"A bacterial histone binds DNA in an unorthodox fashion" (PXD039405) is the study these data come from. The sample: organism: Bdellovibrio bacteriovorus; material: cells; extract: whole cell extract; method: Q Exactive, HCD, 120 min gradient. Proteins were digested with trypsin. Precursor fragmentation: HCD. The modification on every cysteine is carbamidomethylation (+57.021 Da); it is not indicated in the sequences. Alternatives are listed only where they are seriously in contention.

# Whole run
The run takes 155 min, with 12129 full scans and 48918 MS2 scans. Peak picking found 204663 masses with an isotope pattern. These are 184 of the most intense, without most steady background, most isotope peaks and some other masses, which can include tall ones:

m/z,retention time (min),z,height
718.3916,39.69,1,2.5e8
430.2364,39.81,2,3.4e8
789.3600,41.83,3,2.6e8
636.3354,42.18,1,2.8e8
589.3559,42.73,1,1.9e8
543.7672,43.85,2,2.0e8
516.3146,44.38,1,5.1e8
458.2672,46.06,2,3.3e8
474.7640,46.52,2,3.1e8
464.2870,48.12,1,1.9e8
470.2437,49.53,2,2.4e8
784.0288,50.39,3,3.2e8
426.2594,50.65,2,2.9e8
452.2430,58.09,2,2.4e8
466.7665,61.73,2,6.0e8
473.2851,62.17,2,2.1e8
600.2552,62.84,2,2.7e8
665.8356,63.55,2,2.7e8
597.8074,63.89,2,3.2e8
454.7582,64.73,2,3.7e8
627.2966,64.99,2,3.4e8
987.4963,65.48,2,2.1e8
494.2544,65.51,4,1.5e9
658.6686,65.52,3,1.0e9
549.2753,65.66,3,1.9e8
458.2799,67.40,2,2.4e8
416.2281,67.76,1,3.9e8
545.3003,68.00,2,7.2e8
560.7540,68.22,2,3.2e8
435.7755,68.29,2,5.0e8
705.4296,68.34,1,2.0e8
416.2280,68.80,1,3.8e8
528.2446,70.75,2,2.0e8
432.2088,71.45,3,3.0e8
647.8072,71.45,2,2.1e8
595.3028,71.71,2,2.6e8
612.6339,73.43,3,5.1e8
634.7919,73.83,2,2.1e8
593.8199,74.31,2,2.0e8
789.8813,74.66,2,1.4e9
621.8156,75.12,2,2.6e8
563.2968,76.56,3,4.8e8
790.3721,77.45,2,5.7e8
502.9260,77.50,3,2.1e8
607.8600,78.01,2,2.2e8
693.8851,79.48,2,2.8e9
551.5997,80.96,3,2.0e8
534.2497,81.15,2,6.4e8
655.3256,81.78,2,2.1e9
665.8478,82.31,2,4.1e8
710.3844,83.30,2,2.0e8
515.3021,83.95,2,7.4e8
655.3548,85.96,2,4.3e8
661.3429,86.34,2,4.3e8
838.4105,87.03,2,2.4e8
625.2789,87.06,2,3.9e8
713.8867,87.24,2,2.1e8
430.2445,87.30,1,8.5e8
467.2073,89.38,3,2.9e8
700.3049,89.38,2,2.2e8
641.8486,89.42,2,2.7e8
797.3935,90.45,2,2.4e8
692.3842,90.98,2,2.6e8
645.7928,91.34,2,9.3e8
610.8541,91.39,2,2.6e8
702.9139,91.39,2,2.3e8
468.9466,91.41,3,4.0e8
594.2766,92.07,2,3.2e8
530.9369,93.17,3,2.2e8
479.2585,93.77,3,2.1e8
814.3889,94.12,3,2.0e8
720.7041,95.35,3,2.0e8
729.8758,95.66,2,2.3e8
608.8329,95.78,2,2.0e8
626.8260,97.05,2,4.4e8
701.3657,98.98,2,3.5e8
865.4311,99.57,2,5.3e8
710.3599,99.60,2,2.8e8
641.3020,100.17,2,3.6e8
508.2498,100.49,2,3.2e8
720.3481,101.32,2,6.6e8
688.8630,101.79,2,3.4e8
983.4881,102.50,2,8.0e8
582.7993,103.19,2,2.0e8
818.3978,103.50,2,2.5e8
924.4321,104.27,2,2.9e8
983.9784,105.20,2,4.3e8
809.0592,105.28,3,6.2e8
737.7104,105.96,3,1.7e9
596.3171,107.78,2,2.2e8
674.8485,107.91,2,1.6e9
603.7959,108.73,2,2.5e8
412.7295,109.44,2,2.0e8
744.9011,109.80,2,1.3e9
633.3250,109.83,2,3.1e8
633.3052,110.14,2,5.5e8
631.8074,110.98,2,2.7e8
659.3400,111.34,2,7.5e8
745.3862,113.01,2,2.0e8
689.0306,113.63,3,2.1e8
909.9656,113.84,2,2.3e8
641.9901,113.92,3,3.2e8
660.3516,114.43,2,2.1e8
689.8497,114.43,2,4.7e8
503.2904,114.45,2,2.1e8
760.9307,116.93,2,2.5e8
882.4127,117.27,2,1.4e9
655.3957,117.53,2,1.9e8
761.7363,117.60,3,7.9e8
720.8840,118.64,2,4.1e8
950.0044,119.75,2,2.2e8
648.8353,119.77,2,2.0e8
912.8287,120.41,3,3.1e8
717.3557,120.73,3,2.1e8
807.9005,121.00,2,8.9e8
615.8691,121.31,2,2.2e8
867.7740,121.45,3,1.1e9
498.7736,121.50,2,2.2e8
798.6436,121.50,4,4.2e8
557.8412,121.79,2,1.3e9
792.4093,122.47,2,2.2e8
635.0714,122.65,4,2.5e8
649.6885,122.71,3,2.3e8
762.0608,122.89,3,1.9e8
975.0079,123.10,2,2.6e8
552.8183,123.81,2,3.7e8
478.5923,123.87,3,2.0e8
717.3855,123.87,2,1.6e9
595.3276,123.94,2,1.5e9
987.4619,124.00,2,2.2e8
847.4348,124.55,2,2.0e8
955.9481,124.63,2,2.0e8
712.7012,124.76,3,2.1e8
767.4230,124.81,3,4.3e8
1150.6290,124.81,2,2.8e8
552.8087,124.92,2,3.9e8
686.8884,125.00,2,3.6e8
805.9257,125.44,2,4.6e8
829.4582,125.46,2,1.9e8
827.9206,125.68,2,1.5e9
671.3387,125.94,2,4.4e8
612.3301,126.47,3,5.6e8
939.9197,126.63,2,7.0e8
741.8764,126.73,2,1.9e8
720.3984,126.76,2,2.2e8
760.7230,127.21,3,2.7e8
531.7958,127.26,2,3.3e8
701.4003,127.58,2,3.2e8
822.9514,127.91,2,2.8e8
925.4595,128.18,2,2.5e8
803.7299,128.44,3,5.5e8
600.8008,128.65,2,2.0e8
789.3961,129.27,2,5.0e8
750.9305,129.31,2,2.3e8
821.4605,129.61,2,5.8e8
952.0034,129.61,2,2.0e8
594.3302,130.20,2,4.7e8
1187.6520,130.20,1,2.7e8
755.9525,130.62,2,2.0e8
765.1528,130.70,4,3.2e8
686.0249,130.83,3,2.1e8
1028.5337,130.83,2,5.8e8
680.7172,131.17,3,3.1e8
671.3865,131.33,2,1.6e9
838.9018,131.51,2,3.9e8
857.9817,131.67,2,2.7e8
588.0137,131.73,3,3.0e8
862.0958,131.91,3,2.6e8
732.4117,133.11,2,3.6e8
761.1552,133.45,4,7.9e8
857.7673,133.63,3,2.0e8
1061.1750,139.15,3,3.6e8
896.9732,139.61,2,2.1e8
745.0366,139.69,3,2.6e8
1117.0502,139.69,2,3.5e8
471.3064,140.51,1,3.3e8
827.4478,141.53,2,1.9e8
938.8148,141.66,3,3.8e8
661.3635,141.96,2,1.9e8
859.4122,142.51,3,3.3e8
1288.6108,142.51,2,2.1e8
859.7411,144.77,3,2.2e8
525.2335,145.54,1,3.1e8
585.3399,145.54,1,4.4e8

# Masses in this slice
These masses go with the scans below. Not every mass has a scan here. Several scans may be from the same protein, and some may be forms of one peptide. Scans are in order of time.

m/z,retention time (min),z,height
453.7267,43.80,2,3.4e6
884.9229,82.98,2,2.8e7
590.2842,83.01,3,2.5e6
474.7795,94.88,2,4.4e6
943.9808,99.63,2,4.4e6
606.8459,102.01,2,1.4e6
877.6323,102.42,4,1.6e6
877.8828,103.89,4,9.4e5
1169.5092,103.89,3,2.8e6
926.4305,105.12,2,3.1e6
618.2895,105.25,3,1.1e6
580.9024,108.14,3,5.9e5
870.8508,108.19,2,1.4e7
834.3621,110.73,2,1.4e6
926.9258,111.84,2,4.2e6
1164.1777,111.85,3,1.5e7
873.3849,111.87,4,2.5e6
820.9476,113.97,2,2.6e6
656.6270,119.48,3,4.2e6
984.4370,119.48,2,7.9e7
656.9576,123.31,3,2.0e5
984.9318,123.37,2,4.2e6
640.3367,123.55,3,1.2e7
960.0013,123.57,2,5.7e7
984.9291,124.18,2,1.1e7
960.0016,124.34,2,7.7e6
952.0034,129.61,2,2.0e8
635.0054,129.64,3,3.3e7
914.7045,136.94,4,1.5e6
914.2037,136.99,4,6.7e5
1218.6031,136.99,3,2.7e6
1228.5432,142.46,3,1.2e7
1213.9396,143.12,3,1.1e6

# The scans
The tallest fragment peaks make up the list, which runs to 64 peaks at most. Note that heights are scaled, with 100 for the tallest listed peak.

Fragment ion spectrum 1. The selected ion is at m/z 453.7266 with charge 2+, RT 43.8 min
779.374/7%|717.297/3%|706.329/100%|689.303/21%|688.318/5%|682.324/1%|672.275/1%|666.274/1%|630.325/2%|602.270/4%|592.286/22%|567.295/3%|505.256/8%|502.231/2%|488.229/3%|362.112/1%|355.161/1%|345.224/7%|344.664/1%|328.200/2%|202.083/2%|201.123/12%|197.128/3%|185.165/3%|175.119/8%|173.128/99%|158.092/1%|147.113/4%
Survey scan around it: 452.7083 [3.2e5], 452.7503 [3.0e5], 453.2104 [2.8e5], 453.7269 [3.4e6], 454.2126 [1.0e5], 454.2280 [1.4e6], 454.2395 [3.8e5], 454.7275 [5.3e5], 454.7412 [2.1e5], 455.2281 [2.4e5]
Putative peptide: SINSCGIR
Est. probability: 99%
Protein: Uncharacterized protein (Bd2403, Q6MKI7)
Ions assigned:
ion	m/z
y1-NH3	158.09
a2	173.13
y1	175.12
b2	201.12
int NS	202.08
y3-NH3	328.20
y6-H2O^2+	344.66
y3	345.22
int NSC	362.11
y4-NH3	488.23
y4	505.26
y5	592.29
y6-H2O	688.32
y6-NH3	689.30
y6	706.33

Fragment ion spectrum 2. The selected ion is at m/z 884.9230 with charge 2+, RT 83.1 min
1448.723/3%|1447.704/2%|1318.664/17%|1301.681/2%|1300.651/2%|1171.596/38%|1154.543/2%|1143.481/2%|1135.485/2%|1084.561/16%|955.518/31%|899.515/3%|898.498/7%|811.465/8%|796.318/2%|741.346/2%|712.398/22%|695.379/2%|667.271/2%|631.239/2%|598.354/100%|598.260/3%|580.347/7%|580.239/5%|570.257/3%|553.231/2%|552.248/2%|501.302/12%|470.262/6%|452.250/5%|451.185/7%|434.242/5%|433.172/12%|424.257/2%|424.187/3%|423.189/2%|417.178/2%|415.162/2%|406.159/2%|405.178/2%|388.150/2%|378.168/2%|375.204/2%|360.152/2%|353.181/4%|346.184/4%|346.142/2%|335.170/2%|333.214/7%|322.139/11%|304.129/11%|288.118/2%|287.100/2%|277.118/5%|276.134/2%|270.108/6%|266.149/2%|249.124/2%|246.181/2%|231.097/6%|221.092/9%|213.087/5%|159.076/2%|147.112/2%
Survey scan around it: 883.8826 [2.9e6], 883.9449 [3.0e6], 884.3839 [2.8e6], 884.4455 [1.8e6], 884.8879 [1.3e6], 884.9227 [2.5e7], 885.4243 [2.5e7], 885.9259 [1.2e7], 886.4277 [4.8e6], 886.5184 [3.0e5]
Putative peptide: YGTEFSEGSVNPPASVK
Est. probability: 99%
Protein: Uncharacterized protein (Bd2403, Q6MKI7)
Ions assigned:
ion	m/z
y1	147.11
int GT	159.08
int TE-H2O	213.09
b2	221.09
int TE	231.10
y2	246.18
int EF-CO	249.12
int PPA	266.15
int GTE-H2O	270.11
int EF	277.12
int GTE	288.12
b3-H2O	304.13
b3	322.14
y3	333.21
int PPAS	353.18
int TEF-H2O	360.15
int TEF	378.17
a4	423.19
b4-H2O	433.17
b4	451.19
int PPASV	452.25
y5	501.30
b5-H2O	580.24
y6-H2O	580.35
y6	598.35
b6-H2O	667.27
y7	712.40
b7-H2O	796.32
y8	811.47
y9	898.50
y10	955.52
y11	1084.56
y12	1171.60
y13-H2O	1300.65
y13	1318.66
y14	1447.70

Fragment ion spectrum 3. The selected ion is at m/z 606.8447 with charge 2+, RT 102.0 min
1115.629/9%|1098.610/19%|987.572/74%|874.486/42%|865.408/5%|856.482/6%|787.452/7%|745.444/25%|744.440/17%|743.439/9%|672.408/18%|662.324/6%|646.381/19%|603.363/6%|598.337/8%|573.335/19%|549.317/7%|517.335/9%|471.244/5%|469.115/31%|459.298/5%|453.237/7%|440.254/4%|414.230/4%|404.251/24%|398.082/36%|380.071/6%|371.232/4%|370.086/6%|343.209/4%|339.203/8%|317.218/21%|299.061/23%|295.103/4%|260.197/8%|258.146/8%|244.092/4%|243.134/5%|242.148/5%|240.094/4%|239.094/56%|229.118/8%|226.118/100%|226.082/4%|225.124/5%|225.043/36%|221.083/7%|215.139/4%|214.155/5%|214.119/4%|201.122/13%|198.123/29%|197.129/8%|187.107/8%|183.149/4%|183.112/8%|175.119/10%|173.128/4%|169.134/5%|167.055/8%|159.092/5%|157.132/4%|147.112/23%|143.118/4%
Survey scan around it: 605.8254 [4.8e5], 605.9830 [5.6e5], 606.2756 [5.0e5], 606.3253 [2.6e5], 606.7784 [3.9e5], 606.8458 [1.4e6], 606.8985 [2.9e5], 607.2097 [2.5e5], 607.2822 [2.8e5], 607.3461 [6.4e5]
Putative peptide: PQIEVELSGLK
Est. probability: 99%
Protein: Uncharacterized protein (Bd2403, Q6MKI7)
Ions assigned:
ion	m/z
y1	147.11
int LS-CO	173.13
int LS-H2O	183.11
a2	198.12
int LS	201.12
int QI-CO	214.16
int IE-CO	215.14
int IE-H2O	225.12
b2	226.12
int EV	229.12
int QI	242.15
int IE	243.13
int LSG	258.15
y2	260.20
y3	317.22
b3	339.20
int LSGL	371.23
y4	404.25
int IEVE	471.24
y5	517.34
y10-H2O^2+	549.32
prec-NH3^2+	598.34
y6	646.38
y7	745.44
y8-H2O	856.48
y8	874.49
y9	987.57
y10-NH3	1098.61
y10	1115.63

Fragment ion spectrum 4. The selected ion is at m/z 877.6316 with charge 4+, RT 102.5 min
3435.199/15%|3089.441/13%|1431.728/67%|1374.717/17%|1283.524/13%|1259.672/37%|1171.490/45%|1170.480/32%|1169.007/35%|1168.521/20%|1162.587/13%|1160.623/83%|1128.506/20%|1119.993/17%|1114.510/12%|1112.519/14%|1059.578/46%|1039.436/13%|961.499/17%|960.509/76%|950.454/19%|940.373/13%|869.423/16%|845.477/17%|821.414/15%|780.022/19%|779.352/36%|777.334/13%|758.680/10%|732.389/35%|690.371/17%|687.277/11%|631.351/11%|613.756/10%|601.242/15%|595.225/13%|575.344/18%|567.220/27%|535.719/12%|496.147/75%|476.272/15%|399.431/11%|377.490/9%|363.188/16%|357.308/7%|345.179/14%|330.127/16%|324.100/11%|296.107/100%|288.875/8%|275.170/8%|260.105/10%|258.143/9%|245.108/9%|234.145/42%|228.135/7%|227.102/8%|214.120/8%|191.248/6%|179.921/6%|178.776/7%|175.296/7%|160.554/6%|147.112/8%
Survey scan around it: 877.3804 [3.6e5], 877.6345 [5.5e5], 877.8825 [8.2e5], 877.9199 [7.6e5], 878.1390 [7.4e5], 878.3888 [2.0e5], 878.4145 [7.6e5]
Putative peptide: YGTEFSEGSVNPPASVKDDEGNEM(ox)EMDVIESK with an M+1 precursor
Est. probability: 85%
Protein: Uncharacterized protein (Bd2403, Q6MKI7)
Ions assigned:
ion	m/z
y1	147.11
y2	234.15
int ASV	258.14
y3-H2O	345.18
y3	363.19
y4	476.27
y5	575.34
y6	690.37
y21^3+	779.35
y7	821.41
b9-H2O	940.37
y8	950.45
b10-H2O	1039.44
y20^2+	1119.99
y21^2+	1168.52
b11	1171.49

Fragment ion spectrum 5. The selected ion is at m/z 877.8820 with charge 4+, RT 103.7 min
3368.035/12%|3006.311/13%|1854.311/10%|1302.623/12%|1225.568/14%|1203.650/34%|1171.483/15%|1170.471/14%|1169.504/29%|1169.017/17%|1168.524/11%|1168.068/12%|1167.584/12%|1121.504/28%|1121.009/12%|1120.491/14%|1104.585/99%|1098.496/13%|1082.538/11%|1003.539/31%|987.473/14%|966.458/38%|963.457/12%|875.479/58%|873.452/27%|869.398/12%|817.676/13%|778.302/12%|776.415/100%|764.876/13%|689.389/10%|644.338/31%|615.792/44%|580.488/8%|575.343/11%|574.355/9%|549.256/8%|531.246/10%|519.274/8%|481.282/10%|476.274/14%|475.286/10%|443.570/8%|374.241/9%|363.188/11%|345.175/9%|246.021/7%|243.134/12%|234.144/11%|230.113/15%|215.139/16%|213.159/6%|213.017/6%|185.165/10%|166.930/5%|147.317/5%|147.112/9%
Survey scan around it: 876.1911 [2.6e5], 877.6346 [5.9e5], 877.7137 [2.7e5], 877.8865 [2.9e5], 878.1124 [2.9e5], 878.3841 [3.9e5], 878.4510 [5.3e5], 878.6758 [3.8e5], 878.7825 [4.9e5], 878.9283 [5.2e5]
Putative peptide: YGTEFSEGSVNPPASVKDDEGN(deam)EMEM(ox)DVIESK with an M+1 precursor
Est. probability: 85%
Protein: Uncharacterized protein (Bd2403, Q6MKI7)
Ions assigned:
ion	m/z
y1	147.11
y2	234.14
y3-H2O	345.18
y3	363.19
y4	476.27
y9^2+	549.26
y5	575.34
y22^3+	817.68
y8	966.46
y20^2+	1120.49
y21^2+	1169.02
b11	1171.48

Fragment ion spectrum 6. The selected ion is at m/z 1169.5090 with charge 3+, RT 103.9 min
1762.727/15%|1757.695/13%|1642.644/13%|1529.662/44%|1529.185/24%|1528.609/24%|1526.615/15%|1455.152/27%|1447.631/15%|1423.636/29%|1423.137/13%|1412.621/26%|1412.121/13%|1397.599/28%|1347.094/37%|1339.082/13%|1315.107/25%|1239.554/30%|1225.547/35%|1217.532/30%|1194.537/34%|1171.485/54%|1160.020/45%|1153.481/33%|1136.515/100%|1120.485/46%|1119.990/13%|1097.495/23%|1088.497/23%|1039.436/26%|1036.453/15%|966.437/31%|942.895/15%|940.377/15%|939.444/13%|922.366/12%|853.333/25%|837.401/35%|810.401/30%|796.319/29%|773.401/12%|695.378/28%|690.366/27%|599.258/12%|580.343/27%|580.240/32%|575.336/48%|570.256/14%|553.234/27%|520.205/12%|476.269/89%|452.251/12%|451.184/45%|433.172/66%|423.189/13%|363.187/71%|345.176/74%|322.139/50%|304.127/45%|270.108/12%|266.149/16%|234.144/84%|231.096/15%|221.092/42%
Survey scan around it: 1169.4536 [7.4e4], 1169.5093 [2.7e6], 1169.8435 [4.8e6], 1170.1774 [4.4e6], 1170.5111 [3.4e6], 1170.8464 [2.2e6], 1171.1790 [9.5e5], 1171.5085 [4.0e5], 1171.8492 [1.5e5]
Compared with scan 2, this peptide measures about 1737.67 Da heavier. Recurring here: that scan's b2, b3 and b4.
Putative peptide: YGTEFSEGSVNPPASVKDDEGNEMEM(ox)DVIESK
Est. probability: 98%
Protein: Uncharacterized protein (Bd2403, Q6MKI7)
Ions assigned:
ion	m/z
b2	221.09
int TE	231.10
y2	234.14
int PPA	266.15
b3-H2O	304.13
b3	322.14
y3-H2O	345.18
y3	363.19
a4	423.19
b4-H2O	433.17
b4	451.18
int PPASV	452.25
y4	476.27
y5	575.34
b5-H2O	580.24
int PPASVK	580.34
y6	690.37
y7-CH4SO	773.40
b7-H2O	796.32
y7	837.40
b8-H2O	853.33
b9-H2O	940.38
y16^2+	942.90
y8	966.44
b10-H2O	1039.44
y9	1097.50
y20^2+	1119.99
b11-H2O	1153.48
y21-NH3^2+	1160.02
b11	1171.49
y22^2+	1225.55
y25-CH4SO^2+	1315.11
y25^2+	1347.09
y12	1397.60
y27-CH4SO^2+	1423.14
y27-CH4SO^2+ iso1	1423.64
y27^2+	1455.15
y13	1526.62

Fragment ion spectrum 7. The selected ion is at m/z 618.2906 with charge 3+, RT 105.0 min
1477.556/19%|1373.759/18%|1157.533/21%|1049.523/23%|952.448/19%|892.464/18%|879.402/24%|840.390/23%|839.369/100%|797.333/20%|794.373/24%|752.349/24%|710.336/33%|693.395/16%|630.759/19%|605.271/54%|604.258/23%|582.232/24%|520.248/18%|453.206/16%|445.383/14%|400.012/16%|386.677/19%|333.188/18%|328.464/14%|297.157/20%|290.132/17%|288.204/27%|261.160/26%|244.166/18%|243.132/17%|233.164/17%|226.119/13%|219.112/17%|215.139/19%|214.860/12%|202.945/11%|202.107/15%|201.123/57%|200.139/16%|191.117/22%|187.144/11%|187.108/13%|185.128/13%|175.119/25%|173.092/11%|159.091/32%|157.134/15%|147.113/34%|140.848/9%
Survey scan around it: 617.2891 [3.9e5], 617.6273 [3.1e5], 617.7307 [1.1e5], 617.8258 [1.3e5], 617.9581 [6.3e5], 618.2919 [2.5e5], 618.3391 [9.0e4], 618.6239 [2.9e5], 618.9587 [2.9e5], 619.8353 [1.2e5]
Putative peptide: WMGTAGPAQISFSNCPK with an M+1 precursor
Est. probability: 90%
Protein: Uncharacterized protein (Bd2403, Q6MKI7)
Ions assigned:
ion	m/z
y1	147.11
imm. W	159.09
int AGP	226.12
y2	244.17
a2	290.13
int PAQ	297.16
b6	604.26
y5	605.27
y6	752.35
y7	839.37
y8	952.45

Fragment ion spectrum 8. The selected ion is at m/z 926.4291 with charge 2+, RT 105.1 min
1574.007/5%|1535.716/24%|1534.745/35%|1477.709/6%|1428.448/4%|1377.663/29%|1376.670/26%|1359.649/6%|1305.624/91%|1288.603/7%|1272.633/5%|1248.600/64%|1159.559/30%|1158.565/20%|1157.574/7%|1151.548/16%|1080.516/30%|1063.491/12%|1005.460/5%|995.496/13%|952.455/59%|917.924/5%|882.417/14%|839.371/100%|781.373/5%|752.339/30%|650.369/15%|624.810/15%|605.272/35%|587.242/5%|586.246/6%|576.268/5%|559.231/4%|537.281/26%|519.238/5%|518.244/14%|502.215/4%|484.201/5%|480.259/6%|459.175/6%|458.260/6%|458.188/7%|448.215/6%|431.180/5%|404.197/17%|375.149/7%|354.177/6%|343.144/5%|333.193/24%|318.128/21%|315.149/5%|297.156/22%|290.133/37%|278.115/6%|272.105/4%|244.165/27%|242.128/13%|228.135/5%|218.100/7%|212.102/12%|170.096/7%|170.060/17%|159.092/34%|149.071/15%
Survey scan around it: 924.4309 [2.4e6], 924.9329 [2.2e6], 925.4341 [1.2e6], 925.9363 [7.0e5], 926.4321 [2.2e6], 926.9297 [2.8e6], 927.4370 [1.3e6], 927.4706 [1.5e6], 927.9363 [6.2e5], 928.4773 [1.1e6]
Putative peptide: WMGTAGPAQISFSNCPK
Est. probability: 99%
Protein: Uncharacterized protein (Bd2403, Q6MKI7)
Ions assigned:
ion	m/z
imm. W	159.09
y2	244.17
a2	290.13
int PAQ	297.16
b2	318.13
int GPAQ	354.18
b3	375.15
y3	404.20
b4-H2O	458.19
y4	518.24
b6-H2O	586.25
y5	605.27
y11^2+	624.81
y6	752.34
y7	839.37
prec-NH3^2+	917.92
y8	952.46
y9-NH3	1063.49
y9	1080.52
y10	1151.55
y11	1248.60
y12-NH3	1288.60
y12	1305.62
y13-NH3	1359.65
y13	1376.67
y13 iso1	1377.66
y14	1477.71
y15	1534.75

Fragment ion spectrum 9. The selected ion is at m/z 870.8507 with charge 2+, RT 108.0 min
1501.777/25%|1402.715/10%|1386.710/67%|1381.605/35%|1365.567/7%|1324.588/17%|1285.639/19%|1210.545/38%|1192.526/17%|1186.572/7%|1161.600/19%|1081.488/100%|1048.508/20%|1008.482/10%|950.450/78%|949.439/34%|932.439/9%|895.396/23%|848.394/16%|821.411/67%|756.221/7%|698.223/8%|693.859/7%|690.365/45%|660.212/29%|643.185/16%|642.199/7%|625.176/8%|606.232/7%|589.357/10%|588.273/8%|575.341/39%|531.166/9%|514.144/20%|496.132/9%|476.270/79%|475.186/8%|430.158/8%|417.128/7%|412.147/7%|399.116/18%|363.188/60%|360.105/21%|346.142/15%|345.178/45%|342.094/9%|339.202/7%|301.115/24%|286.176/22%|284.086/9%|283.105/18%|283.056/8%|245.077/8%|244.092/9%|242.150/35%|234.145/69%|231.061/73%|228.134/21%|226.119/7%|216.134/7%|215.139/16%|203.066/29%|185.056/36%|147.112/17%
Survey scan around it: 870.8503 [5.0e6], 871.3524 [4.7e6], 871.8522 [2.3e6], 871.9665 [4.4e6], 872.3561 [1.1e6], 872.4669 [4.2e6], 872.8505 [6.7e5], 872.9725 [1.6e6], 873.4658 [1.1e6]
Relative to scan 6, this peptide measures about 1765.82 Da lighter. The peaks in common include scan 6's y2, y3, y4, y5 and y6.
Putative peptide: DDEGNEMEMDVIESK
Est. probability: 99%
Protein: Uncharacterized protein (Bd2403, Q6MKI7)
Ions assigned:
ion	m/z
y1	147.11
a2	203.07
y2-H2O	216.13
b2	231.06
y2	234.15
int NE	244.09
int DE	245.08
int EGN-H2O	283.11
int EGN	301.12
b3-H2O	342.09
y3-H2O	345.18
int MDV	346.14
b3	360.11
y3	363.19
b4-H2O	399.12
b4	417.13
int EGNE	430.16
int EMDV	475.19
y4	476.27
b5-NH3	514.14
b5	531.17
y5	575.34
b6-H2O	642.20
b6-NH3	643.19
b6	660.21
y6	690.37
y7	821.41
y8-H2O	932.44
y8	950.45
y9	1081.49
y10-H2O	1192.53
y10	1210.55
y11	1324.59
y12	1381.61

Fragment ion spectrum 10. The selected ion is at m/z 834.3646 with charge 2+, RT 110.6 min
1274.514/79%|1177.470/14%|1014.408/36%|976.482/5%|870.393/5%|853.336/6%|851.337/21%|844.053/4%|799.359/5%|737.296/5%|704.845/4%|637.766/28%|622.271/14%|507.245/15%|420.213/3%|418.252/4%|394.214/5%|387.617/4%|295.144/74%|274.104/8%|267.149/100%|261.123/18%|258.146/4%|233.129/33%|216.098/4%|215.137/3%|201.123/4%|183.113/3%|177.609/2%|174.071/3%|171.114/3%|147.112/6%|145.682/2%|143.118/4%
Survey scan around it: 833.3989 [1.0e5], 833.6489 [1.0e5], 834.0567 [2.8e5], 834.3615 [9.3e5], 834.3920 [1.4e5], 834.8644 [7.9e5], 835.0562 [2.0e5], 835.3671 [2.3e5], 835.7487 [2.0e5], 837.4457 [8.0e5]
Putative peptide: FFVPYYNDDSGSEK
Est. probability: 99%
Protein: Uncharacterized protein (Bd2403, Q6MKI7)
Ions assigned:
ion	m/z
y1	147.11
int PY-CO	233.13
y2-H2O	258.15
int PY	261.12
a2	267.15
int GSE	274.10
b2	295.14
b3	394.21
y4	420.21
y5	507.25
y6	622.27
y11^2+	637.77
y7	737.30
y8	851.34
y9	1014.41
y10	1177.47
y11	1274.51

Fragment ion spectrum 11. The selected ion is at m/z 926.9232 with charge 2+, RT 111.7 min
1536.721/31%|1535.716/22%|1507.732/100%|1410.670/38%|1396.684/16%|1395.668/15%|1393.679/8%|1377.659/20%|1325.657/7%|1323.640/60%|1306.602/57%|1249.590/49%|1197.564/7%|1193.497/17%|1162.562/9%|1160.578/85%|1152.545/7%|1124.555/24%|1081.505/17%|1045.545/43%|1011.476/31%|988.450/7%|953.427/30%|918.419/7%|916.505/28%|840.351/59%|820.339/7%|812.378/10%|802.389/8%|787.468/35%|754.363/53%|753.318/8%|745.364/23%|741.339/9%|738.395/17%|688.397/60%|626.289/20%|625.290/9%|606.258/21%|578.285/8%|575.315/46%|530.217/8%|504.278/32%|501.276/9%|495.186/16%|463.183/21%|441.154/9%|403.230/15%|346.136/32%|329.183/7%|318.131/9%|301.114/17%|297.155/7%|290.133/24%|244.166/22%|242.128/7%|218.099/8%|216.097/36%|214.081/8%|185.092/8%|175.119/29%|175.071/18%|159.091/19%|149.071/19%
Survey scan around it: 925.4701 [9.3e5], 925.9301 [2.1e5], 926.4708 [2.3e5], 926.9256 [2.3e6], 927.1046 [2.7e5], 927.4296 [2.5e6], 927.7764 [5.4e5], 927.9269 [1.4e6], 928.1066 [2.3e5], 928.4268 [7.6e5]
Compared with scan 8, this peptide measures about 0.99 Da heavier. Recurring here: scan 8's b2 and y2. Moved by the same mass: scan 8's y5 to 606.26, y6 to 753.32, y7 to 840.35, y8 to 953.43, y9 to 1081.51.
Putative peptide: WMGTAGPAQISFSN(deam)CPK
Est. probability: 95%
Protein: Uncharacterized protein (Bd2403, Q6MKI7)
Ions assigned:
ion	m/z
imm. W	159.09
y2	244.17
a2	290.13
int PAQ	297.16
b2	318.13
int QIS	329.18
y5	606.26
y11^2+	625.29
y6	753.32
y7	840.35
prec-NH3^2+	918.42
y8	953.43
y9	1081.51
y10	1152.55
y11	1249.59
y12	1306.60
y13	1377.66
y15	1535.72
y15 iso1	1536.72
Further peaks fit a co-eluting peptide: SSGNPSYDEEVLATIDR [z=2] - b2 175.07, y1 175.12, b4 346.14, y3 403.23, y4 504.28, b6 530.22, y5 575.32, y6 688.40, y7 787.47, y8 916.51, y10 1160.58, y11 1323.64, y12 1410.67, y13 1507.73

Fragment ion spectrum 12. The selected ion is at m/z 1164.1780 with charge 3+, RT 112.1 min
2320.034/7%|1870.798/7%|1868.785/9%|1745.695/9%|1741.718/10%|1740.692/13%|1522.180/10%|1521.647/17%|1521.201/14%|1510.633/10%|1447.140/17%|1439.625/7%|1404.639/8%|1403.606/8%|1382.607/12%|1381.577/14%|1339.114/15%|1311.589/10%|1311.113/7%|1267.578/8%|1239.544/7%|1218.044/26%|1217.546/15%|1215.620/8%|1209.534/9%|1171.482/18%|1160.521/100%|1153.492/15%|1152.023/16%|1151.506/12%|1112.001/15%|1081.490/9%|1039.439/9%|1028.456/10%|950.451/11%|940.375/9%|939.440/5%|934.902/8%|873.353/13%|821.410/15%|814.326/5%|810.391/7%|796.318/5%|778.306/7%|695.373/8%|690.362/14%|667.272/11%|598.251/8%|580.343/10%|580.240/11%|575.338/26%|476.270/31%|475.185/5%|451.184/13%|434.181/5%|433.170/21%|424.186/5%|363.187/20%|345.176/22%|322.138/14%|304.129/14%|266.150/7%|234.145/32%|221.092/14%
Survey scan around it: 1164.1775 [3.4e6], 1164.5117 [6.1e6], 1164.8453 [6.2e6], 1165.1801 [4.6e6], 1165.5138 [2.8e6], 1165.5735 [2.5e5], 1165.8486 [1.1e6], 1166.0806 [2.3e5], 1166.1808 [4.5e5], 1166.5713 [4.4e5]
Compared with scan 6, this peptide measures about 15.99 Da lighter. Shared peaks include that scan's b3, b4, b11, y2, y3, y4, y5 and y6. Moved by the same mass: scan 6's y7 to 821.41, y8 to 950.45, y9 to 1081.49, y12 to 1381.58, y13 to 1510.63.
Putative peptide: YGTEFSEGSVNPPASVKDDEGNEMEMDVIESK
Est. probability: 98%
Protein: Uncharacterized protein (Bd2403, Q6MKI7)
Ions assigned:
ion	m/z
b2	221.09
y2	234.15
int PPA	266.15
b3-H2O	304.13
b3	322.14
y3-H2O	345.18
y3	363.19
b4-H2O	433.17
b4	451.18
int EMDV	475.19
y4	476.27
y5	575.34
b5-H2O	580.24
int PPASVK	580.34
b5	598.25
b6-H2O	667.27
y6	690.36
b7-H2O	796.32
b7	814.33
y7	821.41
y16^2+	934.90
b9-H2O	940.38
y8	950.45
b10-H2O	1039.44
y9	1081.49
y20^2+	1112.00
y21-H2O^2+	1151.51
y21-NH3^2+	1152.02
b11-H2O	1153.49
y21^2+	1160.52
b11	1171.48
y22^2+	1217.55
y22^2+ iso1	1218.04
y25^2+	1339.11
y12	1381.58
y26^2+	1403.61
y27^2+	1447.14
y13	1510.63
y15	1740.69
y16	1868.79
y21	2320.03

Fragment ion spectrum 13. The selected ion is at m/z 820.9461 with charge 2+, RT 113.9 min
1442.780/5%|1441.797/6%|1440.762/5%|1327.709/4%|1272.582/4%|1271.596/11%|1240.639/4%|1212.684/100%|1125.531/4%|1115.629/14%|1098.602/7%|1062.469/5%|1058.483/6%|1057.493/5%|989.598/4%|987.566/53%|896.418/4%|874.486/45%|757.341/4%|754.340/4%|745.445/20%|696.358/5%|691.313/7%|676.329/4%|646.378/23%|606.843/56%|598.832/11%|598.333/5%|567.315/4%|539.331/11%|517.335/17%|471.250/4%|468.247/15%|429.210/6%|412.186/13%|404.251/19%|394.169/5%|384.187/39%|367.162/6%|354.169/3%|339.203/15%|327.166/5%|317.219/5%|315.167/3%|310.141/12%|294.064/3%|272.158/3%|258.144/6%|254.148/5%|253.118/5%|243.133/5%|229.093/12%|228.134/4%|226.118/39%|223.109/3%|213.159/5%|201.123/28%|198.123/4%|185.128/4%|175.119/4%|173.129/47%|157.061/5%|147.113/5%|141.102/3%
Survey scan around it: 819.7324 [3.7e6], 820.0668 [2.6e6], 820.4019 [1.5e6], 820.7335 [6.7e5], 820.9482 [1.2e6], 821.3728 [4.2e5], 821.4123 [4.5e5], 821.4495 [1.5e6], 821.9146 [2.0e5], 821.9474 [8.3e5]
Compared with scan 3, this peptide measures about 428.20 Da heavier. Recurring here: that scan's y3, y4, y5, y6, y7, y8, y9 and y10.
Putative peptide: SLGGNPQIEVELSGLK
Est. probability: 99%
Protein: Uncharacterized protein (Bd2403, Q6MKI7)
Ions assigned:
ion	m/z
y1	147.11
a2	173.13
int PQ-CO	198.12
b2	201.12
int PQ	226.12
int LGG	228.13
int GGN	229.09
int IE	243.13
b3	258.14
b4	315.17
y3	317.22
int PQI	339.20
y4	404.25
b5-NH3	412.19
b5	429.21
int PQIE	468.25
y5	517.34
int PQIEV	567.32
y11-NH3^2+	598.33
y11^2+	606.84
y6	646.38
int PQIEVE	696.36
y7	745.45
y8	874.49
y9	987.57
y10-NH3	1098.60
y10	1115.63
y11	1212.68
y14	1440.76

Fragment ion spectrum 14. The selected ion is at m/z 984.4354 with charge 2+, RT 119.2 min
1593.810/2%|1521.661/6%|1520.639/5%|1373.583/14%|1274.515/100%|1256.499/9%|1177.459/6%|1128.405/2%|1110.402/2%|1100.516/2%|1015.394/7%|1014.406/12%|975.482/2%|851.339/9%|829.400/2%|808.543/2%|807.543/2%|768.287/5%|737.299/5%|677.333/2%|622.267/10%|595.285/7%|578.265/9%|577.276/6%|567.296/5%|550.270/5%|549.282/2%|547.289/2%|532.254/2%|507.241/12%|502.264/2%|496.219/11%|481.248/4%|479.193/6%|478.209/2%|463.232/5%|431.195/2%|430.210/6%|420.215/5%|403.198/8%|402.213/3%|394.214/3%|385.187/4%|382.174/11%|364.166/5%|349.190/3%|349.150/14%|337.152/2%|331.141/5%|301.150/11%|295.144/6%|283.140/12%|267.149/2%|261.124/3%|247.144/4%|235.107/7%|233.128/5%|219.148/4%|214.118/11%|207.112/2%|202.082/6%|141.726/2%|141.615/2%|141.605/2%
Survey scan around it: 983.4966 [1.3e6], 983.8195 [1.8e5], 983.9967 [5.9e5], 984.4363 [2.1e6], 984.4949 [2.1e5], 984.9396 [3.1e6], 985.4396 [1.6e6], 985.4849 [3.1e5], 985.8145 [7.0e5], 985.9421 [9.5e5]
Compared with scan 10, this peptide measures about 300.14 Da heavier. Recurring here: scan 10's y4, y5, y6, y7, y8, y9, y10 and y11. Moved by the same mass: that scan's b2 to 595.29 (b5 here).
Putative peptide: VNSFFVPYYNDDSGSEK
Est. probability: 99%
Protein: Uncharacterized protein (Bd2403, Q6MKI7)
Ions assigned:
ion	m/z
int NS	202.08
int SF-CO	207.11
b2	214.12
int FV-CO	219.15
int PY-CO	233.13
int SF	235.11
int FV	247.14
int PY	261.12
int FF-CO	267.15
b3-H2O	283.14
int FF	295.14
b3	301.15
int NSF-H2O	331.14
int NSF	349.15
int SFF-H2O	364.17
int SFF	382.17
int FFV	394.21
y4	420.22
b4-H2O	430.21
b4-NH3	431.20
int SFFV	481.25
int NSFF	496.22
y5	507.24
a5	567.30
b5-H2O	577.28
b5-NH3	578.27
b5	595.29
y6	622.27
b6-NH3	677.33
y7	737.30
int PYYNDD	768.29
y8	851.34
y9	1014.41
b9-NH3	1100.52
y10	1177.46
y11-H2O	1256.50
y11	1274.52
y12	1373.58
y13	1520.64

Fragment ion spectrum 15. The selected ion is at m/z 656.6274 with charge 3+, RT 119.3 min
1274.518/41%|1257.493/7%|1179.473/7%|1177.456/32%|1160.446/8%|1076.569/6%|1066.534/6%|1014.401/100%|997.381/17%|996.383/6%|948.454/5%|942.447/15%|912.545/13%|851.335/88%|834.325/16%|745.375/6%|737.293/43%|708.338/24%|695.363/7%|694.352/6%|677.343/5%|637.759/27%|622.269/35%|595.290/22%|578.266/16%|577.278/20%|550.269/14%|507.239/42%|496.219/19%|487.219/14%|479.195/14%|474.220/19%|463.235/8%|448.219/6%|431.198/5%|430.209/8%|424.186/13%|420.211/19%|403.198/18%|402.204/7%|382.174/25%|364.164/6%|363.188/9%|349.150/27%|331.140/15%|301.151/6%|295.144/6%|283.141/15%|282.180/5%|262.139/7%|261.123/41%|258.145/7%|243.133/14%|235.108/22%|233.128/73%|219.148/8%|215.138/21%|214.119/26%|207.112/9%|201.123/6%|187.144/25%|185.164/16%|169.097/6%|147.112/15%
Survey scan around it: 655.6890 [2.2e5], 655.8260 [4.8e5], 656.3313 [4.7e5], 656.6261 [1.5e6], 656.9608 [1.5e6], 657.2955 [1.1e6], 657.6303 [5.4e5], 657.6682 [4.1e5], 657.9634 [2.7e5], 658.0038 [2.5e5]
The same neutral mass as scan 14, at another charge and at about the same time. Recurring here: that scan's y4, y5, y6, y7, y8, y9, y10 and y11.
Putative peptide: VNSFFVPYYNDDSGSEK
Est. probability: 99%
Protein: Uncharacterized protein (Bd2403, Q6MKI7)
Ions assigned:
ion	m/z
y1	147.11
int SF-CO	207.11
b2	214.12
int PY-CO	233.13
int SF	235.11
y2-H2O	258.15
int PY	261.12
b3-H2O	283.14
int FF	295.14
b3	301.15
int NSF-H2O	331.14
int NSF	349.15
y3	363.19
int SFF-H2O	364.16
int SFF	382.17
y4-H2O	402.20
y4	420.21
int PYY	424.19
b4-H2O	430.21
b4-NH3	431.20
b4	448.22
int NSFF	496.22
y5	507.24
b5-H2O	577.28
b5-NH3	578.27
b5	595.29
y6	622.27
y11^2+	637.76
b6	694.35
y7	737.29
y8-NH3	834.33
y8	851.34
y9-H2O	996.38
y9-NH3	997.38
y9	1014.40
y10-NH3	1160.45
y10	1177.46
y11-NH3	1257.49
y11	1274.52

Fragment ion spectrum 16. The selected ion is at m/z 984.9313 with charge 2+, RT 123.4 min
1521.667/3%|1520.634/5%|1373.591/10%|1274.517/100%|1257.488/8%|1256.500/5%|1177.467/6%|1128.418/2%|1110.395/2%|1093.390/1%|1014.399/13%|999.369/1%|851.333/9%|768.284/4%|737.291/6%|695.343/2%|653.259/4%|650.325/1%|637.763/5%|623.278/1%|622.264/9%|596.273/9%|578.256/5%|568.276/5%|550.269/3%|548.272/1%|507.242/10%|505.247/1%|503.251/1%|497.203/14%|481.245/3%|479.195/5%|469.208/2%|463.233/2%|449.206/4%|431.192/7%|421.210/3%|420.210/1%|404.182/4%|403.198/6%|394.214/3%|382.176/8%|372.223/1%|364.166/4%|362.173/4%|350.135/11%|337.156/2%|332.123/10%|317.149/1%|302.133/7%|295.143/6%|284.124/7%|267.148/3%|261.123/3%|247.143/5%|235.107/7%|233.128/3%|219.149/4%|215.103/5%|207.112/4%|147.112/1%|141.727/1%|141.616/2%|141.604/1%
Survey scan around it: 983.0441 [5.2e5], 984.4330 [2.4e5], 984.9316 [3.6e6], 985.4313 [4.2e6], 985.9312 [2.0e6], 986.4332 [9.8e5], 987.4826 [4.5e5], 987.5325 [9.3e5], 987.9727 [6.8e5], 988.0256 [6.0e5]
Relative to scan 15, the neutral mass is about 0.99 Da heavier. Recurring here: scan 15's y5, y6, y7, y8, y9, y10, y11 and y11^2+. Shifted by that mass: scan 15's b2 to 215.10, b3 to 302.13, b4 to 449.21, b5 to 596.27, b6 to 695.34.
Putative peptide: VN(deam)SFFVPYYNDDSGSEK
Est. probability: 98%
Protein: Uncharacterized protein (Bd2403, Q6MKI7)
Ions assigned:
ion	m/z
y1	147.11
int SF-CO	207.11
b2	215.10
int FV-CO	219.15
int PY-CO	233.13
int SF	235.11
int FV	247.14
int PY	261.12
int FF-CO	267.15
b3-H2O	284.12
int FF	295.14
b3	302.13
int N(deam)SF-H2O	332.12
int N(deam)SF	350.14
int SFF-H2O	364.17
int SFF	382.18
int FFV	394.21
y4	420.21
a4	421.21
b4-H2O	431.19
b4	449.21
int SFFV	481.25
int N(deam)SFF	497.20
y5	507.24
a5	568.28
b5-H2O	578.26
b5	596.27
y6	622.26
y11^2+	637.76
int PYYND	653.26
b6	695.34
y7	737.29
int PYYNDD	768.28
y8	851.33
y9	1014.40
y10	1177.47
y11-H2O	1256.50
y11-NH3	1257.49
y11	1274.52
y12	1373.59
y13	1520.63

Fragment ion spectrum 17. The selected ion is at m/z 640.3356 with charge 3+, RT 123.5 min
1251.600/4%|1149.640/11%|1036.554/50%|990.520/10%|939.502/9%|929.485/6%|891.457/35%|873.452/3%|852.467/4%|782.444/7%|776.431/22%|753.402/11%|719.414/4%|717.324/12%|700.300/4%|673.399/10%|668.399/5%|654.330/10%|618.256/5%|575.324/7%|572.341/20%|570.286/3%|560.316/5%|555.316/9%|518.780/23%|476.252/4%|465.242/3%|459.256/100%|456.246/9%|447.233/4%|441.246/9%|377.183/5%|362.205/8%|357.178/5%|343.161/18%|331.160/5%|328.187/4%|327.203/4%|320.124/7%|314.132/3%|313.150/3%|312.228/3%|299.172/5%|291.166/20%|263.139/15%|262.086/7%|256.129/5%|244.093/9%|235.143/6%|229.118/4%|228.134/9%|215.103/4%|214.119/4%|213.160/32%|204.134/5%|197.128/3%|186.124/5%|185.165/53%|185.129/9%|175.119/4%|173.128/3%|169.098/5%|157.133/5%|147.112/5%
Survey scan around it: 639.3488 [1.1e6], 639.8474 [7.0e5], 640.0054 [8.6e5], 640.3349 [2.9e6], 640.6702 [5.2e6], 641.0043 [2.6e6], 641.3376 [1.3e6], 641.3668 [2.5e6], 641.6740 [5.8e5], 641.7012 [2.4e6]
Putative peptide: VIVDQINM(ox)VDGFLPASGK
Est. probability: 99%
Protein: Uncharacterized protein (Bd2403, Q6MKI7)
Ions assigned:
ion	m/z
y1	147.11
int PA	169.10
a2	185.17
y2-H2O	186.12
y2	204.13
b2	213.16
int VD	215.10
int IN	228.13
int DQ	244.09
int PAS	256.13
int NM(ox)	262.09
y3	291.17
b3	312.23
int PASG	313.15
int DGF	320.12
int IVD	328.19
int VDQ	343.16
int DQI	357.18
y4	362.21
y5-H2O	441.25
int IVDQ	456.25
y5	459.26
b5	555.32
y6	572.34
b6	668.40
y7	719.41
y8	776.43
b7	782.44
y9-H2O	873.45
y9	891.46
b8	929.49
y10	990.52
y12	1251.60

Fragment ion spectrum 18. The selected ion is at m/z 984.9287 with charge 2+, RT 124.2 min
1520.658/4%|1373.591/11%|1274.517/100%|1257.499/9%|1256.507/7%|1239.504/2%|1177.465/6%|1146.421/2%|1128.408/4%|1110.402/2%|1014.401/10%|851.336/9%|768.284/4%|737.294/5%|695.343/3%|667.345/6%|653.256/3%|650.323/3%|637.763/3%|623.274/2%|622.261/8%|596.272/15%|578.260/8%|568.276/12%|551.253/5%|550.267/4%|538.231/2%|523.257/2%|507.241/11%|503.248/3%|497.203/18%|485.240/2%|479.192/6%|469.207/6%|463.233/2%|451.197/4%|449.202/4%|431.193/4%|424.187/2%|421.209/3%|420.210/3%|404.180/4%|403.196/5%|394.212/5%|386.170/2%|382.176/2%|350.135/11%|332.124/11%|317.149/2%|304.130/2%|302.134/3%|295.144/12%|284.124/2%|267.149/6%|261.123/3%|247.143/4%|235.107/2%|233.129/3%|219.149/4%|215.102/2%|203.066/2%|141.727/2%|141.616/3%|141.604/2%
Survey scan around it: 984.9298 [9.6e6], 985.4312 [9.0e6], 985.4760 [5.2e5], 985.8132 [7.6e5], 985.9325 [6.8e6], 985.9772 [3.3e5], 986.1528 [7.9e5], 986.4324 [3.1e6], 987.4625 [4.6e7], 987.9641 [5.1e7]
Same precursor as scan 16. Shared peaks include that scan's y7, y8, y9, y10, y11, y11^2+, y12 and y13.
Putative peptide: VN(deam)SFFVPYYNDDSGSEK
Est. probability: 98%
Protein: Uncharacterized protein (Bd2403, Q6MKI7)
Ions assigned:
ion	m/z
int N(deam)S	203.07
b2	215.10
int FV-CO	219.15
int PY-CO	233.13
int SF	235.11
int FV	247.14
int PY	261.12
int FF-CO	267.15
b3-H2O	284.12
int FF	295.14
b3	302.13
int N(deam)SF-H2O	332.12
int N(deam)SF	350.14
int SFF	382.18
int FFV	394.21
y4	420.21
a4	421.21
int PYY	424.19
b4-H2O	431.19
b4	449.20
int N(deam)SFF	497.20
y5	507.24
int VPYY	523.26
int PYYN	538.23
a5	568.28
b5-H2O	578.26
b5	596.27
y6	622.26
y11^2+	637.76
int PYYND	653.26
a6	667.35
b6	695.34
y7	737.29
int PYYNDD	768.28
y8	851.34
y9	1014.40
y10	1177.47
y11-H2O	1256.51
y11-NH3	1257.50
y11	1274.52
y12	1373.59
y13	1520.66

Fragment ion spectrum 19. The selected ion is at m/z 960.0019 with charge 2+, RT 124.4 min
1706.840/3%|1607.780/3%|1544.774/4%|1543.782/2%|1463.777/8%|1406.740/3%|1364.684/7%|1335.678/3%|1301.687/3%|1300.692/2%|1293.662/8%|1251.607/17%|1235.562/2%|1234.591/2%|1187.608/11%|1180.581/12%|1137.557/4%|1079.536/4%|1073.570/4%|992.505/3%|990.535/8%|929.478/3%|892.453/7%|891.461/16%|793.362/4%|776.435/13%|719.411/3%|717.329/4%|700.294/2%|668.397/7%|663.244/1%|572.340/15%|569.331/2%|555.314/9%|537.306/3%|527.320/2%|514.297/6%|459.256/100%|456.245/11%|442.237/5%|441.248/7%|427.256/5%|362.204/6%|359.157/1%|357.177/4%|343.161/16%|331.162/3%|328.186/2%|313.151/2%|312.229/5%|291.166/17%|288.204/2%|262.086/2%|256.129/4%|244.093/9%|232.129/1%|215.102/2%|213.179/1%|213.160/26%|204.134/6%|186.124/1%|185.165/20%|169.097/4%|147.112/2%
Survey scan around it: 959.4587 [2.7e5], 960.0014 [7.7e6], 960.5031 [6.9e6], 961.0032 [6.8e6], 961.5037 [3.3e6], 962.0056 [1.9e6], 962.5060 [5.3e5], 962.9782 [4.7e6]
The same neutral mass as scan 17, in a different charge state. Shared peaks include that scan's y4, y5, y6, y7, y8, y9, y10 and y12.
Putative peptide: VIVDQINM(ox)VDGFLPASGK
Est. probability: 99%
Protein: Uncharacterized protein (Bd2403, Q6MKI7)
Ions assigned:
ion	m/z
y1	147.11
int PA	169.10
a2	185.17
y2-H2O	186.12
y2	204.13
b2	213.16
int VD	215.10
int DQ	244.09
int PAS	256.13
int NM(ox)	262.09
y3	291.17
b3	312.23
int PASG	313.15
int IVD	328.19
int VDQ	343.16
int DQI	357.18
y4	362.20
b4	427.26
y5-H2O	441.25
int IVDQ	456.25
y5	459.26
a5	527.32
b5-H2O	537.31
b5	555.31
y6	572.34
b6	668.40
y7	719.41
y8	776.44
y9	891.46
b8	929.48
y10	990.54
y11-CH4SO	1073.57
y11	1137.56
y12-CH4SO	1187.61
y12-NH3	1234.59
y12	1251.61
y13-CH4SO	1300.69
y13	1364.68
y15-CH4SO	1543.78
y15	1607.78
y16	1706.84

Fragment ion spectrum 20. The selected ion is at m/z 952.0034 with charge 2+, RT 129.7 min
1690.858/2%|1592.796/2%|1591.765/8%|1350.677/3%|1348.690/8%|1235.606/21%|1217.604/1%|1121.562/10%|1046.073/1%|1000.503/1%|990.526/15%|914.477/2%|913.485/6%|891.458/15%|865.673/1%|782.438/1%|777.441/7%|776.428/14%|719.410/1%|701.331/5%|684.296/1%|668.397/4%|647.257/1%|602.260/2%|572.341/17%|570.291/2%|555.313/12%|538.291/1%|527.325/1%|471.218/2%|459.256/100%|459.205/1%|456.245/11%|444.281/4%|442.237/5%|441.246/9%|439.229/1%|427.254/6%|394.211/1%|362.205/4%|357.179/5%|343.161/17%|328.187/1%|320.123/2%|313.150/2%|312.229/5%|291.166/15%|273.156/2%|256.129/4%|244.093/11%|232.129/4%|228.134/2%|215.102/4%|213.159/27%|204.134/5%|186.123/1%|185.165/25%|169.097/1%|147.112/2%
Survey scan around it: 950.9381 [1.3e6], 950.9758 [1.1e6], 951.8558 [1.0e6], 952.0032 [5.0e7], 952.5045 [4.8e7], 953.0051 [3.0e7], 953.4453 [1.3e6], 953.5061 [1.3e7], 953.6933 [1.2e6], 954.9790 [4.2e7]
Compared with scan 17, the neutral mass is about 15.99 Da lighter. Recurring here: scan 17's y3, y4, y5, y6, y7, y8, y9 and y10. Shifted by that mass: that scan's b8 to 913.49, y12 to 1235.61.
Putative peptide: VIVDQINMVDGFLPASGK
Est. probability: 99%
Protein: Uncharacterized protein (Bd2403, Q6MKI7)
Ions assigned:
ion	m/z
y1	147.11
int PA	169.10
a2	185.17
y2-H2O	186.12
y2	204.13
b2	213.16
int VD	215.10
int IN	228.13
int DQ	244.09
int PAS	256.13
y3-H2O	273.16
y3	291.17
b3	312.23
int PASG	313.15
int DGF	320.12
int IVD	328.19
int VDQ	343.16
int DQI	357.18
y4	362.21
b4	427.25
y5-H2O	441.25
int IVDQ	456.25
y5	459.26
int DQIN	471.22
b5-NH3	538.29
b5	555.31
y6	572.34
b6	668.40
y7	719.41
y8	776.43
b7	782.44
y9	891.46
b8	913.49
y10	990.53
y11	1121.56
y12-H2O	1217.60
y12	1235.61
y13	1348.69
y15	1591.77
y16	1690.86

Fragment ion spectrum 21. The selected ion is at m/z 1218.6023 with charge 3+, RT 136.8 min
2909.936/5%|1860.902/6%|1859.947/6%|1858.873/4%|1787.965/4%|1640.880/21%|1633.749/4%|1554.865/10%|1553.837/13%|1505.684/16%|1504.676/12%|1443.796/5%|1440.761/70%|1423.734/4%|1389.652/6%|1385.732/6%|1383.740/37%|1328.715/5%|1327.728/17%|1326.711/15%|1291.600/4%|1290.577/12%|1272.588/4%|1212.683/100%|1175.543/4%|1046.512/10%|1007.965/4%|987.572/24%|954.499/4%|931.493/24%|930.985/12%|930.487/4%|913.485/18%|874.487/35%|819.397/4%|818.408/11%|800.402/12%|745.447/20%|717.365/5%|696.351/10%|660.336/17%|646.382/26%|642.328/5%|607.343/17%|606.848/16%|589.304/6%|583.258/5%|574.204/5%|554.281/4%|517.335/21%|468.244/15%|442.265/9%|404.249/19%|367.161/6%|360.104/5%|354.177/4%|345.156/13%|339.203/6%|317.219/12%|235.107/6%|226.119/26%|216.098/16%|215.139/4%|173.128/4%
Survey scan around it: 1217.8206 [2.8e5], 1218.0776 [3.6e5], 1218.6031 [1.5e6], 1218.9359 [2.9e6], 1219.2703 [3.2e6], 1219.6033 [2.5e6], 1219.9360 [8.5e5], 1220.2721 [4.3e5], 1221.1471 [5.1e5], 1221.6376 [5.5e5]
Relative to scan 13, the neutral mass is about 2012.91 Da heavier. Shared peaks include scan 13's y5, y6, y7, y8, y9, y11, y11^2+ and y14.
Putative peptide: LTVQM(ox)AGTIDEDVDFSQFSLGGNPQIEVELSGLK
Est. probability: 99%
Protein: Uncharacterized protein (Bd2403, Q6MKI7)
Ions assigned:
ion	m/z
b2	215.14
int SQ	216.10
int PQ	226.12
int FS	235.11
y3	317.22
int PQI	339.20
int DED	360.10
y4	404.25
b4	442.27
int PQIE	468.24
y5	517.34
b5	589.30
y11^2+	606.85
b6-H2O	642.33
y6	646.38
b6	660.34
int PQIEVE	696.35
b7	717.37
y7	745.45
b8-H2O	800.40
b8	818.41
y8	874.49
b9-H2O	913.49
b9	931.49
y9	987.57
b10	1046.51
b11	1175.54
y11	1212.68
b12-H2O	1272.59
b12	1290.58
y12	1326.71
y13	1383.74
b13	1389.65
y14-NH3	1423.73
y14	1440.76
b14	1504.68
b14 iso1	1505.68
y15	1553.84
b15-H2O	1633.75
y16	1640.88
y17	1787.97

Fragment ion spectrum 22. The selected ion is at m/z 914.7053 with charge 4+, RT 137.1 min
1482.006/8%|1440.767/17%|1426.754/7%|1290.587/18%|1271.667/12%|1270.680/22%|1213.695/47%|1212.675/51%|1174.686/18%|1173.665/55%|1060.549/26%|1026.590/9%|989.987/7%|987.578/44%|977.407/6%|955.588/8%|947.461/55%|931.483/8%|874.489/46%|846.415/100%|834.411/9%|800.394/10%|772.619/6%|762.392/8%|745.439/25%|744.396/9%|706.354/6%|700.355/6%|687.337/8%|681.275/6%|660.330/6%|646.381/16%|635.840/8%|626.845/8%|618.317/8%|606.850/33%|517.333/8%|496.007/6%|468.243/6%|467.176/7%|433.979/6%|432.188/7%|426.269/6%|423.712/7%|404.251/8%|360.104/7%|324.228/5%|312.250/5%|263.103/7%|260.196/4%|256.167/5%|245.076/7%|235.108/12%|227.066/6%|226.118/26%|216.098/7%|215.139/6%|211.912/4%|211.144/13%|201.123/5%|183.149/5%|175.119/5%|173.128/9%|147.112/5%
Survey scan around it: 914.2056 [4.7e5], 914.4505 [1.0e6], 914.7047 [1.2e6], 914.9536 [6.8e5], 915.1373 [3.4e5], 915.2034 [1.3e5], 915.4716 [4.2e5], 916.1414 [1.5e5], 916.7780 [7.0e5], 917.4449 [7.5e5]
Putative peptide: LTVQM(ox)AGTIDEDVDFSQFSLGGNPQIEVELSGLK with an M+2 precursor
Est. probability: 90%
Protein: Uncharacterized protein (Bd2403, Q6MKI7)
Ions assigned:
ion	m/z
y1	147.11
b2	215.14
y2	260.20
int DED	360.10
y4	404.25
int PQIE	468.24
y5	517.33
y11^2+	606.85
y6	646.38
b6	660.33
y7	745.44
b8-H2O	800.39
y8	874.49
b9	931.48
y9	987.58
y11	1212.68
b12	1290.59
y14	1440.77

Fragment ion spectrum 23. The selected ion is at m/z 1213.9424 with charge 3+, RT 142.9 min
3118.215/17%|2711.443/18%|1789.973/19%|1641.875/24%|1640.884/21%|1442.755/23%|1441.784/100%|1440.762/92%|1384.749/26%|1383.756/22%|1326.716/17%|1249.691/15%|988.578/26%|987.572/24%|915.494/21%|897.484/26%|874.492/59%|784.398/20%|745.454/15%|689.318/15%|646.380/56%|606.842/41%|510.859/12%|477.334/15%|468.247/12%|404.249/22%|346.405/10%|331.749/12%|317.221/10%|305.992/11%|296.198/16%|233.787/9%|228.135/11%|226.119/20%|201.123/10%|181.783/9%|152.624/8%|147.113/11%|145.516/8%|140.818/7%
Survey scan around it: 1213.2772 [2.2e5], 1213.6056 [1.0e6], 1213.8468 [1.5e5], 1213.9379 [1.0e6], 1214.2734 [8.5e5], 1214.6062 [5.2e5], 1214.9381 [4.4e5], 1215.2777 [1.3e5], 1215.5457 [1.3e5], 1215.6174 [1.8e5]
Putative peptide: LTVQMAGTIDEDVDFSQFSLGGNPQIEVELSGLK with an M+2 precursor
Est. probability: 90%
Protein: Uncharacterized protein (Bd2403, Q6MKI7)
Ions assigned:
ion	m/z
y1	147.11
int TV	201.12
int PQ	226.12
int VQ	228.14
b3-H2O	296.20
y3	317.22
y4	404.25
int PQIE	468.25
y11^2+	606.84
y6	646.38
y7	745.45
b8-H2O	784.40
y8	874.49
b9-H2O	897.48
b9	915.49
y9	987.57
y9 iso1	988.58
y12	1326.72
y13	1383.76
y13 iso1	1384.75
y14	1440.76
y16	1640.88
y16 iso1	1641.88

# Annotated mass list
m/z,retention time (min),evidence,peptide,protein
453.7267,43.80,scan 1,SINSCGIR,Uncharacterized protein (Q6MKI7)
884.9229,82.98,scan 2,YGTEFSEGSVNPPASVK,Uncharacterized protein (Q6MKI7)
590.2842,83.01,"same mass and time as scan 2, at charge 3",YGTEFSEGSVNPPASVK,Uncharacterized protein (Q6MKI7)
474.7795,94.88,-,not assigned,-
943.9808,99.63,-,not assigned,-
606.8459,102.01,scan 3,PQIEVELSGLK,Uncharacterized protein (Q6MKI7)
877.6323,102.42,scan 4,YGTEFSEGSVNPPASVKDDEGNEM(ox)EMDVIESK with an M+1 precursor,Uncharacterized protein (Q6MKI7)
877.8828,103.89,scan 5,YGTEFSEGSVNPPASVKDDEGN(deam)EMEM(ox)DVIESK with an M+1 precursor,Uncharacterized protein (Q6MKI7)
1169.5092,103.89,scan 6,YGTEFSEGSVNPPASVKDDEGNEMEM(ox)DVIESK,Uncharacterized protein (Q6MKI7)
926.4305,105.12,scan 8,WMGTAGPAQISFSNCPK,Uncharacterized protein (Q6MKI7)
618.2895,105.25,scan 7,WMGTAGPAQISFSNCPK with an M+1 precursor,Uncharacterized protein (Q6MKI7)
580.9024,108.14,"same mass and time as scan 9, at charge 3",DDEGNEMEMDVIESK,Uncharacterized protein (Q6MKI7)
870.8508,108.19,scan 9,DDEGNEMEMDVIESK,Uncharacterized protein (Q6MKI7)
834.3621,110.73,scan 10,FFVPYYNDDSGSEK,Uncharacterized protein (Q6MKI7)
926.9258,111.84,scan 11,WMGTAGPAQISFSN(deam)CPK,Uncharacterized protein (Q6MKI7)
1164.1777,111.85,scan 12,YGTEFSEGSVNPPASVKDDEGNEMEMDVIESK,Uncharacterized protein (Q6MKI7)
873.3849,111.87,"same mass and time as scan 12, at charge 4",YGTEFSEGSVNPPASVKDDEGNEMEMDVIESK,Uncharacterized protein (Q6MKI7)
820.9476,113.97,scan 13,SLGGNPQIEVELSGLK,Uncharacterized protein (Q6MKI7)
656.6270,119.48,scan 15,VNSFFVPYYNDDSGSEK,Uncharacterized protein (Q6MKI7)
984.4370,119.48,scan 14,VNSFFVPYYNDDSGSEK,Uncharacterized protein (Q6MKI7)
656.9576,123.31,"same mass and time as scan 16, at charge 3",VN(deam)SFFVPYYNDDSGSEK,Uncharacterized protein (Q6MKI7)
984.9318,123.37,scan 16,VN(deam)SFFVPYYNDDSGSEK,Uncharacterized protein (Q6MKI7)
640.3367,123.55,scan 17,VIVDQINM(ox)VDGFLPASGK,Uncharacterized protein (Q6MKI7)
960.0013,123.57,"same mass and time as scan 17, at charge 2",VIVDQINM(ox)VDGFLPASGK,Uncharacterized protein (Q6MKI7)
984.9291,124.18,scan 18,VN(deam)SFFVPYYNDDSGSEK,Uncharacterized protein (Q6MKI7)
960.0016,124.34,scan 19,VIVDQINM(ox)VDGFLPASGK,Uncharacterized protein (Q6MKI7)
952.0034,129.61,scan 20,VIVDQINMVDGFLPASGK,Uncharacterized protein (Q6MKI7)
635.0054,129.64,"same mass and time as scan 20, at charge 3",VIVDQINMVDGFLPASGK,Uncharacterized protein (Q6MKI7)
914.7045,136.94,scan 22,LTVQM(ox)AGTIDEDVDFSQFSLGGNPQIEVELSGLK with an M+2 precursor,Uncharacterized protein (Q6MKI7)
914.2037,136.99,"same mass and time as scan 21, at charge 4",LTVQM(ox)AGTIDEDVDFSQFSLGGNPQIEVELSGLK,Uncharacterized protein (Q6MKI7)
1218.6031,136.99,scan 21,LTVQM(ox)AGTIDEDVDFSQFSLGGNPQIEVELSGLK,Uncharacterized protein (Q6MKI7)
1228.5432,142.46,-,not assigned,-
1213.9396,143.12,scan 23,LTVQMAGTIDEDVDFSQFSLGGNPQIEVELSGLK with an M+2 precursor,Uncharacterized protein (Q6MKI7)

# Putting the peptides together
- Scans 1, 2, 3, 4, 5, 6, 7, 8, 9, 10, 11, 12, 13, 14, 15, 16, 17, 18, 19, 20, 21, 22 and 23: 11 peptides of Uncharacterized protein (Bd2403, Q6MKI7). These scans cover residues 22-63, 68-119 and 125-156 of its 163 residues.